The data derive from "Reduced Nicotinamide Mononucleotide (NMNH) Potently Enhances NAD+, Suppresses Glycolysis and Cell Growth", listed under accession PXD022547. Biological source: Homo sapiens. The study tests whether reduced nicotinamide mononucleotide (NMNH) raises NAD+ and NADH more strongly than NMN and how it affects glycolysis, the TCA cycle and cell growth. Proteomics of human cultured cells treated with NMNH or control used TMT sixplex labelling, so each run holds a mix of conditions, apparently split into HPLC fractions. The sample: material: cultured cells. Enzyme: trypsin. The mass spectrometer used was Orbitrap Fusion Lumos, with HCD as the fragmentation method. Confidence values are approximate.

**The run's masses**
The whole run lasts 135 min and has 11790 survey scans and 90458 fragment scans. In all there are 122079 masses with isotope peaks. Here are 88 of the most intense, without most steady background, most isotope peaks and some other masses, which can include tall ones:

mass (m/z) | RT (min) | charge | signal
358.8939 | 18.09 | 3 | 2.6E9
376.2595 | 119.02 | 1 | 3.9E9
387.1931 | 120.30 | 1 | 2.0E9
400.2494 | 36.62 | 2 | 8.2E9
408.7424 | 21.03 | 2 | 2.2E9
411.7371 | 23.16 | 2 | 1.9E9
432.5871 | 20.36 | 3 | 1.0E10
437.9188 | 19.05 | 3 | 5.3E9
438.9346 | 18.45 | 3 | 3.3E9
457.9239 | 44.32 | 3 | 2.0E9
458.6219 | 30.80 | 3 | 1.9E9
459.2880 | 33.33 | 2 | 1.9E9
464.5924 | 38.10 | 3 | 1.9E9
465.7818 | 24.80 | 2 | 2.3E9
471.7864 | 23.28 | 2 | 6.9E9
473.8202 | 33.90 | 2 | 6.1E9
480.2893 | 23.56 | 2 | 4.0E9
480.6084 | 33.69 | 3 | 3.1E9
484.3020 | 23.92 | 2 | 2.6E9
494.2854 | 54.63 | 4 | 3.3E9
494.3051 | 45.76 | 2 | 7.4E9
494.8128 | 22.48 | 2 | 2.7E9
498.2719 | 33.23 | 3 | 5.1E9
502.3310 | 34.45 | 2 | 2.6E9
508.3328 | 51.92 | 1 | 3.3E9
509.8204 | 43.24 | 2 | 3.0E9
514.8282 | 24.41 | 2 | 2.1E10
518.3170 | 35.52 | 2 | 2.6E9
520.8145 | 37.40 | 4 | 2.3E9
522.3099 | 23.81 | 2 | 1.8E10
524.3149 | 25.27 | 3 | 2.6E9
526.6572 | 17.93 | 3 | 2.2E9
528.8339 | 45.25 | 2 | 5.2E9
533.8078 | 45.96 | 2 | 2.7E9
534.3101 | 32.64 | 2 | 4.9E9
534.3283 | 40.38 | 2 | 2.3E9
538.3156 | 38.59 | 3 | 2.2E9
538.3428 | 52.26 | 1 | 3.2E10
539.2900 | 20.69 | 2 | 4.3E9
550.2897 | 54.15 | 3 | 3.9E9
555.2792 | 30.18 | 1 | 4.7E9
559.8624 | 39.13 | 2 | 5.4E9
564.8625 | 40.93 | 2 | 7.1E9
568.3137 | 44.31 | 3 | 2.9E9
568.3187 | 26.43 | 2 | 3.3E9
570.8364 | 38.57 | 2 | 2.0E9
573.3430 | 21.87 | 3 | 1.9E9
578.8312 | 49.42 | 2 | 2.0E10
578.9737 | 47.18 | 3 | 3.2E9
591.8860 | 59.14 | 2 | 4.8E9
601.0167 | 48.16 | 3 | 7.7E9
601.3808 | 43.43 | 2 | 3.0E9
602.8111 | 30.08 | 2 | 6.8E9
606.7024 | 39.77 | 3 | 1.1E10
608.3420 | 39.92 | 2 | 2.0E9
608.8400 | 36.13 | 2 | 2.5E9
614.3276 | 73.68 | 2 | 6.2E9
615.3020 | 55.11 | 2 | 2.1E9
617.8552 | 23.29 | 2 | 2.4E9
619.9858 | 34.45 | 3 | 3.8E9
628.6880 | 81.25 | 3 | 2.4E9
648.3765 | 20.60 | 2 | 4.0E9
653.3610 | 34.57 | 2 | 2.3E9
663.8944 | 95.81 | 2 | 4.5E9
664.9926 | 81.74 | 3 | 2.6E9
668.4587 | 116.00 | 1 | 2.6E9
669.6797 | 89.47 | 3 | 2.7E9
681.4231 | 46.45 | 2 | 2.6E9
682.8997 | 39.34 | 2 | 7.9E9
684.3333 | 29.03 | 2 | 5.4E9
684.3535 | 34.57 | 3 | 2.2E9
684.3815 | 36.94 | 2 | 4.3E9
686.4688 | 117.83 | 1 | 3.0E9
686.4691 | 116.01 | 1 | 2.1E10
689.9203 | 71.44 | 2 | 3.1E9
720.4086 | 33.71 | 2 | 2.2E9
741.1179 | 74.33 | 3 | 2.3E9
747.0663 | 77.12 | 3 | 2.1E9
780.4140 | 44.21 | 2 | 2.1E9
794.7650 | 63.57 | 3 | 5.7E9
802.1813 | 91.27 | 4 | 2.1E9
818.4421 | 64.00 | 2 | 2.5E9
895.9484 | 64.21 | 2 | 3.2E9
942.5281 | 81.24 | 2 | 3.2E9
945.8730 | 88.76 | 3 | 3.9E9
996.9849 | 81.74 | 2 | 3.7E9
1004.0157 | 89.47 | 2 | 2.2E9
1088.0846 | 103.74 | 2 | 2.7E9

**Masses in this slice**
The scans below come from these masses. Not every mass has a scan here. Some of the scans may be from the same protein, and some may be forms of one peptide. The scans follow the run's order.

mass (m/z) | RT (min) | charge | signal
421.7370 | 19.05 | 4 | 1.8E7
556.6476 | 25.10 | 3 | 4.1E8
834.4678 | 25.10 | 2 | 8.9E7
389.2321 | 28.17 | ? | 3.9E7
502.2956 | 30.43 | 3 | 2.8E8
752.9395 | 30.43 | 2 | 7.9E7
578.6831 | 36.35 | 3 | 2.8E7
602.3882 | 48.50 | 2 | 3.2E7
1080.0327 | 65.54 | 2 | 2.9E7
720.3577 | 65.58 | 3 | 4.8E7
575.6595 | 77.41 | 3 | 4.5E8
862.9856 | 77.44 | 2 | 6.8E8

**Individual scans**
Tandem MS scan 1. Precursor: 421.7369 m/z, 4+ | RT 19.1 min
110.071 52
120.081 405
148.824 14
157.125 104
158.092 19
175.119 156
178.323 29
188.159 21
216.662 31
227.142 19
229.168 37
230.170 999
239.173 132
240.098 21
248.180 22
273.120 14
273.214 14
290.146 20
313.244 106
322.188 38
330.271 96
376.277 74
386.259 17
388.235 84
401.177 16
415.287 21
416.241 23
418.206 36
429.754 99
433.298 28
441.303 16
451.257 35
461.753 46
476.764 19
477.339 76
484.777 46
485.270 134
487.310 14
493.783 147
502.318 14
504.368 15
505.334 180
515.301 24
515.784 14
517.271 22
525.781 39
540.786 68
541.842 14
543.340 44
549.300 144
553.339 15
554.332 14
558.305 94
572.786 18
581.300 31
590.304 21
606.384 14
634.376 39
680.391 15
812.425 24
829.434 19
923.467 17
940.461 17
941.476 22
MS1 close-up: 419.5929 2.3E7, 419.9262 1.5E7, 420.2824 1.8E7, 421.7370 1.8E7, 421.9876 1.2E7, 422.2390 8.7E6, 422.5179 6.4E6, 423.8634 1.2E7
Peptide call: K(+229.16)FEQM(+15.99)K(+229.16)QDR - highly likely
Labelled peaks: 120.081: imm(F), 158.092: y1-17, 175.119: y1, 230.170: whole tag, 273.120: y2-17, 290.146: y2, 330.271: a1, 388.235: y4(2+), 401.177: y3-17, 418.206: y3, 429.754: y5-64(2+), 461.753: y5(2+), 477.339: a2, 493.783: y6-64(2+), 505.334: b2, 517.271: y6-17(2+), 525.781: y6(2+), 558.305: y7-64(2+), 581.300: y7-18(2+), 590.304: y7(2+), 606.384: a3, 634.376: b3

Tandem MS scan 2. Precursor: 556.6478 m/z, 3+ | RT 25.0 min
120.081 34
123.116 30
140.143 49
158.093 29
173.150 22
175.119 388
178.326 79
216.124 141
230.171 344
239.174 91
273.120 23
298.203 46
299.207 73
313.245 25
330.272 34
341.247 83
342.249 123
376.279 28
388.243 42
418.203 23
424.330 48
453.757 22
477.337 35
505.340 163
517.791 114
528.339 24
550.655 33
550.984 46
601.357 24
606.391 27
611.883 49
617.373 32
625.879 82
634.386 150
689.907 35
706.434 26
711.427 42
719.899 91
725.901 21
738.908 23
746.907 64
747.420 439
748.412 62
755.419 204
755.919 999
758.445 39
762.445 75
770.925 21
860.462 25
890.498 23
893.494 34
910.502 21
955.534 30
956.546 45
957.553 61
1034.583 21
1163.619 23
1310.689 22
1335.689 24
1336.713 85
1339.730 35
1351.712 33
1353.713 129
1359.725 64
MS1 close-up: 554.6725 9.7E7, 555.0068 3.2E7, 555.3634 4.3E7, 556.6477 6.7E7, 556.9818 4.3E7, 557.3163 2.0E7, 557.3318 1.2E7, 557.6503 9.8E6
Against scan 1, the neutral mass is about 16.00 Da lighter. The peaks in common include that scan's b2, b3, y1 and y4(2+). Shifted by that mass, divided by the ion's charge: scan 1's y5(2+) to 453.757, y6(2+) to 517.791.
Peptide call: (+229.16)-KFEQMK(+229.16)QDR - about even; else K(+229.16)FEQMK(+229.16)QDR - about even
These differ only in where the modification sits.
Labelled peaks for the first candidate: 120.081: imm(F), 158.093: y1-17, 175.119: y1, 230.171: whole tag, 273.120: y2-17, 330.272: a1, 388.243: y4(2+), 453.757: y5(2+), 505.340: b2, 517.791: y6(2+), 550.655: parent-18(3+), 550.984: parent-17(3+), 601.357: internal K(+229.16)QD, 606.391: a3, 617.373: internal QMK(+229.16), 625.879: b6(2+), 634.386: b3, 689.907: b7(2+), 738.908: b8-17(2+), 747.420: b8(2+), 758.445: y4-17, 762.445: b4, 893.494: b5, 1034.583: y6, 1163.619: y7, 1310.689: y8

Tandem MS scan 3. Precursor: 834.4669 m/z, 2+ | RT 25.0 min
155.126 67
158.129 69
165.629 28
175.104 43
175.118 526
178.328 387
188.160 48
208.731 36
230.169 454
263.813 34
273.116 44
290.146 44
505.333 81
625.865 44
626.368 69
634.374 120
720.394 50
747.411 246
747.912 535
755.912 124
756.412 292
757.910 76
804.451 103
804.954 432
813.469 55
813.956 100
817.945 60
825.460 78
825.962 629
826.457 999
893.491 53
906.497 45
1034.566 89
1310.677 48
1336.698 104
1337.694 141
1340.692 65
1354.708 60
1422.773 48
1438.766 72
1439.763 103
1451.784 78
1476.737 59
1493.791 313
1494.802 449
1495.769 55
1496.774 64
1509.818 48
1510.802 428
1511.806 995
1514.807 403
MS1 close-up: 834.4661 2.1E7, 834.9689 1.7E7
Relative to scan 1, this peptide measures about 16.00 Da lighter. Recurring here: scan 1's b2, b3, y1 and y2.
Peptide call: K(+229.16)FEQMK(+229.16)QDR - about even; else (+229.16)-KFEQMK(+229.16)QDR - less likely
These differ only in where the modification sits.
Labelled peaks for the first candidate: 175.118: y1, 230.169: whole tag, 273.116: y2-17, 290.146: y2, 505.333: b2, 625.865: b6(2+), 634.374: b3, 747.411: b8(2+), 825.460: parent-18(2+), 825.962: parent-17(2+), 826.457: parent-17(2+) M+1, 893.491: b5, 906.497: y5, 1034.566: y6, 1310.677: y8, 1493.791: b8, 1494.802: b8 M+1

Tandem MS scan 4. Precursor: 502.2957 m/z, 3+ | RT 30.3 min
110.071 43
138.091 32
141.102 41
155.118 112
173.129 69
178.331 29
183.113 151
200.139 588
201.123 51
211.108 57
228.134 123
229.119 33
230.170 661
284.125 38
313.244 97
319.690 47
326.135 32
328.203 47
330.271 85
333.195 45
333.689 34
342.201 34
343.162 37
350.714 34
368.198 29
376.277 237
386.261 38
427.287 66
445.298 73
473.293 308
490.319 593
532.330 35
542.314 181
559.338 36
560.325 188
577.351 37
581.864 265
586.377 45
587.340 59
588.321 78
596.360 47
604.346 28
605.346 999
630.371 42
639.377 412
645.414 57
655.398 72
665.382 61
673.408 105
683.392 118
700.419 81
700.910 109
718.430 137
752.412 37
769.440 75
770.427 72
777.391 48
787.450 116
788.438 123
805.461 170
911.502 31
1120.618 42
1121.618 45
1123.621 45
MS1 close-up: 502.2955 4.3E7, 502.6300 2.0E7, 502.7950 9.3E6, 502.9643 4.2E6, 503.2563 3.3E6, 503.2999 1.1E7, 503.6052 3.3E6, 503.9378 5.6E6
Peptide call: NLDK(+229.16)SIDNK(+229.16) - almost certain
Labelled peaks: 173.129: internal SI-28, 183.113: internal SI-18, 200.139: a2, 201.123: internal SI, 211.108: b2-17, 228.134: b2, 229.119: internal LD, 230.170: whole tag, 326.135: b3-17, 342.201: b4-17(2+), 343.162: b3, 350.714: b4(2+), 376.277: y1, 427.287: internal K(+229.16)S-18, 445.298: internal K(+229.16)S, 473.293: y2-17, 490.319: y2, 542.314: internal DK(+229.16)S-18, 560.325: internal DK(+229.16)S, 581.864: y6(2+), 586.377: internal LDK(+229.16), 587.340: y3-18, 588.321: y3-17, 605.346: y3, 630.371: y7-18(2+), 639.377: y7(2+), 673.408: internal LDK(+229.16)S, 683.392: b4-17, 700.419: b4, 718.430: y4, 769.440: b5-18, 770.427: b5-17, 787.450: b5, 788.438: y5-17, 805.461: y5

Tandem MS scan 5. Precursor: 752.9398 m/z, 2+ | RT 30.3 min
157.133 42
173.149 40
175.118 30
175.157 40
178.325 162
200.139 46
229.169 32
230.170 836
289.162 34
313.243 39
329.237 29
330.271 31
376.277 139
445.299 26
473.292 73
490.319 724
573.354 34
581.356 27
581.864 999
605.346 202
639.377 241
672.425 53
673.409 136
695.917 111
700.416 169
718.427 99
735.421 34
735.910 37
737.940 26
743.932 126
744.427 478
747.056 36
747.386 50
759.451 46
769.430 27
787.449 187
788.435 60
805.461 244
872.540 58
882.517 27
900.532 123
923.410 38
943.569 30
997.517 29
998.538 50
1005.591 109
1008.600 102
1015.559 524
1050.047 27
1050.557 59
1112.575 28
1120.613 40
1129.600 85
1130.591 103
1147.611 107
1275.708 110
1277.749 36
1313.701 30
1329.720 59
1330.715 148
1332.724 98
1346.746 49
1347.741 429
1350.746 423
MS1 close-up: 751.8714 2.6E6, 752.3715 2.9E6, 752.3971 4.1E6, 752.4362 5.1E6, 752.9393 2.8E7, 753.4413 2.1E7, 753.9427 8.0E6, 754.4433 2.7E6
The same neutral mass as scan 4, at another charge and at about the same time. Shared peaks include that scan's b5, y1, y2, y3, y4, y5, y6(2+) and y7(2+).
Peptide call: NLDK(+229.16)SIDNK(+229.16) - almost certain
Labelled peaks: 200.139: a2, 230.170: whole tag, 376.277: y1, 445.299: internal K(+229.16)S, 473.292: y2-17, 490.319: y2, 573.354: y6-17(2+), 581.864: y6(2+), 605.346: y3, 639.377: y7(2+), 672.425: a4, 673.409: internal LDK(+229.16)S, 695.917: y8(2+), 700.416: b4, 718.427: y4, 743.932: parent-18(2+), 744.427: parent-17(2+), 759.451: a5, 769.430: b5-18, 787.449: b5, 788.435: y5-17, 805.461: y5, 872.540: a6, 882.517: b6-18, 900.532: b6, 998.538: b7-17, 1015.559: b7, 1112.575: b8-17, 1129.600: b8, 1277.749: y7

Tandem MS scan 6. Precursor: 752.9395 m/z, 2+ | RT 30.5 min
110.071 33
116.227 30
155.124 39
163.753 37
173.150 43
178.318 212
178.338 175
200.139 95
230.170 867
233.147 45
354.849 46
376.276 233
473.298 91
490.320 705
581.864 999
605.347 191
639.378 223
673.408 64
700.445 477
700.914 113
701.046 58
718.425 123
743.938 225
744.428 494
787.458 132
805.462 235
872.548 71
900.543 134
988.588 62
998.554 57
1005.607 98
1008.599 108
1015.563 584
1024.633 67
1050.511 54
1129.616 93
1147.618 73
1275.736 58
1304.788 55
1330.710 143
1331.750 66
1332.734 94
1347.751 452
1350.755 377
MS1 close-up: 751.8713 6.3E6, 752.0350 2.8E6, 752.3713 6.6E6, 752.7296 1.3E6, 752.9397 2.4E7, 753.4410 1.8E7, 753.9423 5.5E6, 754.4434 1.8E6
Same precursor as scan 5 and at about the same time. Shared peaks include that scan's b8, y1, y2, y3, y4, y5, y6(2+) and y7(2+).
Peptide call: NLDK(+229.16)SIDNK(+229.16) - almost certain
Labelled peaks: 200.139: a2, 230.170: whole tag, 376.276: y1, 473.298: y2-17, 490.320: y2, 581.864: y6(2+), 605.347: y3, 639.378: y7(2+), 673.408: internal LDK(+229.16)S, 718.425: y4, 743.938: parent-18(2+), 744.428: parent-17(2+), 787.458: b5, 805.462: y5, 872.548: a6, 900.543: b6, 1015.563: b7, 1129.616: b8

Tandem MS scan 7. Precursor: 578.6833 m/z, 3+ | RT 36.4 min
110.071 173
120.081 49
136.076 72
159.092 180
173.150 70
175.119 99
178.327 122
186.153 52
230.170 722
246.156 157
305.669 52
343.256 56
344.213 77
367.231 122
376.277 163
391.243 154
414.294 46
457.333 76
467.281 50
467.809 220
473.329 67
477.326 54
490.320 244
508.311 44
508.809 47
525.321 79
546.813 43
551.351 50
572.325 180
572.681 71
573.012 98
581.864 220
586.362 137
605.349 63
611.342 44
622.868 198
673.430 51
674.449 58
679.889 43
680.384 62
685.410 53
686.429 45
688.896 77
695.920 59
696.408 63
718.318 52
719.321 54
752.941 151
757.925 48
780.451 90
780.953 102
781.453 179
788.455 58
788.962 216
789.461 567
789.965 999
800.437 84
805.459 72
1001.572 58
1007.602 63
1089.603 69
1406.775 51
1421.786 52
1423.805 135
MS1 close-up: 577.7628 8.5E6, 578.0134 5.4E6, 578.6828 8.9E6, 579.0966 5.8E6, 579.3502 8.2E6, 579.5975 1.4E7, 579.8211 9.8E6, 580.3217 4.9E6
Against scan 4, the neutral mass is about 229.16 Da heavier. The peaks in common include scan 4's y1, y2, y3, y5 and y6(2+). Moved by the same mass: scan 4's b3 to 572.325.
Peptide call: (+229.16)-NLDK(+229.16)SIDNK(+229.16) - almost certain
Labelled peaks: 230.170: whole tag, 344.213: b1, 376.277: y1, 490.320: y2, 508.809: b5(2+), 572.325: b3, 572.681: parent-18(3+), 573.012: parent-17(3+), 581.864: y6(2+), 605.349: y3, 622.868: b7(2+), 679.889: b8(2+), 680.384: b8(2+) M+1, 695.920: y8(2+), 805.459: y5

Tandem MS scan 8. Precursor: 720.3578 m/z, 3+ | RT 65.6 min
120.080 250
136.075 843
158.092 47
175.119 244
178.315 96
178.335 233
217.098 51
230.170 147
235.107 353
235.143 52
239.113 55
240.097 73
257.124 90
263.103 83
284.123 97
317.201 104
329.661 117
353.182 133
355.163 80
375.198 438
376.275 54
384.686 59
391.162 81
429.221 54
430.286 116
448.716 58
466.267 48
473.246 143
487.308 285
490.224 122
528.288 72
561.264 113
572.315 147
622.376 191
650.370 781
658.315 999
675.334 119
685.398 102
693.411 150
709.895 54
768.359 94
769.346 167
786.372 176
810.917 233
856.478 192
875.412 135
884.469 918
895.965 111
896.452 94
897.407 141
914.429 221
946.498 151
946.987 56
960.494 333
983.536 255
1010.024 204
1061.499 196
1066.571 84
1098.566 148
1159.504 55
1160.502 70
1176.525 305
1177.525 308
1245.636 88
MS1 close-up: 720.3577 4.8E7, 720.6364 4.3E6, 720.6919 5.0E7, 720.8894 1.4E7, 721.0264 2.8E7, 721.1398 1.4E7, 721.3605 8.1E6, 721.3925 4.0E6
Peptide call: (+229.16)-SLGYAYVN(+0.98)FQQPADAER - almost certain
Labelled peaks: 120.080: imm(F), 136.075: imm(Y), 158.092: y1-17, 175.119: y1, 230.170: whole tag, 235.107: internal YA, 257.124: internal QQ, 263.103: internal N(+0.98)F, 284.123: internal PAD, 317.201: b1, 329.661: y6(2+), 355.163: internal PADA, 375.198: y3, 384.686: y7-18(2+), 391.162: internal N(+0.98)FQ, 430.286: b2, 448.716: y8-18(2+), 487.308: b3, 490.224: y4, 561.264: y5, 622.376: a4, 650.370: b4, 658.315: y6, 768.359: y7-18, 769.346: y7-17, 786.372: y7, 856.478: a6, 884.469: b6, 897.407: y8-17, 914.429: y8, 983.536: b7, 1061.499: y9, 1098.566: b8, 1159.504: y10-17, 1160.502: y10-17 M+1, 1176.525: y10, 1177.525: y10 M+1, 1245.636: b9

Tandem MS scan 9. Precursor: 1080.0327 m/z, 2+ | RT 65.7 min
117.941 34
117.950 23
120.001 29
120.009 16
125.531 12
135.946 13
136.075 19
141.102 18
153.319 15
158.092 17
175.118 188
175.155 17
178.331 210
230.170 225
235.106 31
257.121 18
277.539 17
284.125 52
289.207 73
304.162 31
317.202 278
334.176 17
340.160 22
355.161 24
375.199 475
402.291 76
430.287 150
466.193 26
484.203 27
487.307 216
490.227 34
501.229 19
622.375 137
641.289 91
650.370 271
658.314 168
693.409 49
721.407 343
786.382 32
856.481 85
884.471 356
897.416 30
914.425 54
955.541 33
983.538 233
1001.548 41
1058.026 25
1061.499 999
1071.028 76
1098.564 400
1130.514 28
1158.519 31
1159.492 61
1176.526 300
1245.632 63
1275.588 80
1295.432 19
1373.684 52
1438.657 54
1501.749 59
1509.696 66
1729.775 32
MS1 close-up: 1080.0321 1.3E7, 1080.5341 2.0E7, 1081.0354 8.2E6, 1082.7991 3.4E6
Same neutral mass as scan 8, at another charge and at about the same time. Recurring here: scan 8's b9, y1, y3, y4, y6, y8, y9 and y10.
Peptide call: (+229.16)-SLGYAYVN(+0.98)FQQPADAER - almost certain
Labelled peaks: 136.075: imm(Y), 158.092: y1-17, 175.118: y1, 230.170: whole tag, 235.106: internal YA, 284.125: internal PAD, 289.207: a1, 304.162: y2, 317.202: b1, 334.176: internal LGY, 355.161: internal PADA, 375.199: y3, 402.291: a2, 430.287: b2, 484.203: internal PADAE, 487.307: b3, 490.227: y4, 622.375: a4, 641.289: y6-17, 650.370: b4, 658.314: y6, 693.409: a5, 721.407: b5, 856.481: a6, 884.471: b6, 914.425: y8, 955.541: a7, 983.538: b7, 1061.499: y9, 1071.028: parent-18(2+), 1098.564: b8, 1158.519: y10-18, 1159.492: y10-17, 1176.526: y10, 1245.632: b9, 1275.588: y11, 1373.684: b10, 1438.657: y12, 1501.749: b11, 1509.696: y13, 1729.775: y15

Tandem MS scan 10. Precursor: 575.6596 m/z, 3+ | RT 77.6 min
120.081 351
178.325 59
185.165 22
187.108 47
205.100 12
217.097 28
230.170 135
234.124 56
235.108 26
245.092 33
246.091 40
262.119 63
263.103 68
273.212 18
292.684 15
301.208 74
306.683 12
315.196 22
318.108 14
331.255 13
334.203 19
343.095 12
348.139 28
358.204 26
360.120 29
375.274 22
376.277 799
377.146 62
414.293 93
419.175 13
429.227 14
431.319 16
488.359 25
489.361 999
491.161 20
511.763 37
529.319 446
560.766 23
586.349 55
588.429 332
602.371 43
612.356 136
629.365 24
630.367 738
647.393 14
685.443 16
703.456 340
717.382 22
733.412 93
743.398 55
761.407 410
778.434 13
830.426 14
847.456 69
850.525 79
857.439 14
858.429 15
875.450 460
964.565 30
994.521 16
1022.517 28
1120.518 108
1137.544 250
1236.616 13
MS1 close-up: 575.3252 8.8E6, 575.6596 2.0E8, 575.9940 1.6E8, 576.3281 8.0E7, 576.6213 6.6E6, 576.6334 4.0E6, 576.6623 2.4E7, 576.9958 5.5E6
Peptide call: (+229.16)-ALDTMNFDVIK(+229.16) - almost certain
Labelled peaks: 120.081: imm(F), 230.170: whole tag, 234.124: internal NF-28, 235.108: internal FD-28, 246.091: internal MN, 262.119: internal NF, 263.103: internal FD, 273.212: a1, 301.208: b1, 376.277: y1, 377.146: internal NFD, 414.293: b2, 489.361: y2, 529.319: b3, 588.429: y3, 602.371: a4, 612.356: b4-18, 630.367: b4, 685.443: y4-18, 703.456: y4, 733.412: a5, 743.398: b5-18, 761.407: b5, 847.456: a6, 850.525: y5, 857.439: b6-18, 858.429: b6-17, 875.450: b6, 964.565: y6, 994.521: a7, 1022.517: b7, 1120.518: b8-17, 1137.544: b8, 1236.616: b9

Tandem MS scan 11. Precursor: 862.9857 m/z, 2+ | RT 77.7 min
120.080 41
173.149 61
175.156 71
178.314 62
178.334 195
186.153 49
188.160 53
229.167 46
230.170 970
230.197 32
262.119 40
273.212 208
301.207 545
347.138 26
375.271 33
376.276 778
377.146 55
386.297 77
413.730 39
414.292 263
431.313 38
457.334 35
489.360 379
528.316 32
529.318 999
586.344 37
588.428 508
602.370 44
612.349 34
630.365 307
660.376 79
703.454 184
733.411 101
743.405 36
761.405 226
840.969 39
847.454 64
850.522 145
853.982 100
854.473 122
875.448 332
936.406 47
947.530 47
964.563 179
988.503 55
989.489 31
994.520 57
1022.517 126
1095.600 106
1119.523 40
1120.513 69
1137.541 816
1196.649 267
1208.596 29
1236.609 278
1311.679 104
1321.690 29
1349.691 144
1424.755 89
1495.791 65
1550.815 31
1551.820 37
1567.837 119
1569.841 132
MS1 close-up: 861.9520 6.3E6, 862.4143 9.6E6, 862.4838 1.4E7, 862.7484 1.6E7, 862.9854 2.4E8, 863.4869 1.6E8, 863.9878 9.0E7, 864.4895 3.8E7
Same neutral mass as scan 10, at another charge and at about the same time. The peaks in common include scan 10's b8, b9, y1, y2, y3, y4, y5 and y6.
Peptide call: (+229.16)-ALDTMNFDVIK(+229.16) - almost certain
Labelled peaks: 120.080: imm(F), 230.170: whole tag, 262.119: internal NF, 273.212: a1, 301.207: b1, 347.138: internal TMN, 376.276: y1, 377.146: internal NFD, 386.297: a2, 414.292: b2, 489.360: y2, 529.318: b3, 588.428: y3, 602.370: a4, 612.349: b4-18, 630.365: b4, 703.454: y4, 733.411: a5, 761.405: b5, 847.454: a6, 850.522: y5, 853.982: parent-18(2+), 854.473: parent-17(2+), 875.448: b6, 947.530: y6-17, 964.563: y6, 994.520: a7, 1022.517: b7, 1095.600: y7, 1119.523: b8-18, 1120.513: b8-17, 1137.541: b8, 1196.649: y8, 1236.609: b9, 1311.679: y9, 1349.691: b10, 1424.755: y10

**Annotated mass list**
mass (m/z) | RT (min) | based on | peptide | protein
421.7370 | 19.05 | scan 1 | K(+229.16)FEQM(+15.99)K(+229.16)QDR | PABPC1
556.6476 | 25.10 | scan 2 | (+229.16)-KFEQMK(+229.16)QDR (site uncertain) | PABPC1
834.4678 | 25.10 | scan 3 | K(+229.16)FEQMK(+229.16)QDR (site uncertain) | PABPC1
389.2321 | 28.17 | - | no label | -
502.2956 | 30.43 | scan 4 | NLDK(+229.16)SIDNK(+229.16) | PABPC1 (or a close relative)
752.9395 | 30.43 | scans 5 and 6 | NLDK(+229.16)SIDNK(+229.16) | PABPC1 (or a close relative)
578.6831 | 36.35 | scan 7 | (+229.16)-NLDK(+229.16)SIDNK(+229.16) | PABPC1 (or a close relative)
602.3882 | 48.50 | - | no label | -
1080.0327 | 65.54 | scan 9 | (+229.16)-SLGYAYVN(+0.98)FQQPADAER | PABPC1 (or a close relative)
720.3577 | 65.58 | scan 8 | (+229.16)-SLGYAYVN(+0.98)FQQPADAER | PABPC1 (or a close relative)
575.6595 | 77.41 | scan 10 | (+229.16)-ALDTMNFDVIK(+229.16) | PABPC1 (or a close relative)
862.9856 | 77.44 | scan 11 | (+229.16)-ALDTMNFDVIK(+229.16) | PABPC1 (or a close relative)

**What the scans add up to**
- Scans 1, 2, 3, 4, 5, 6, 7, 8, 9, 10 and 11: 4 peptides of Polyadenylate-binding protein 1 (PABPC1, P11940). These scans cover residues 51-78, 105-113 and 279-287 of its 636 residues. 3 of the peptides could also come from a close relative.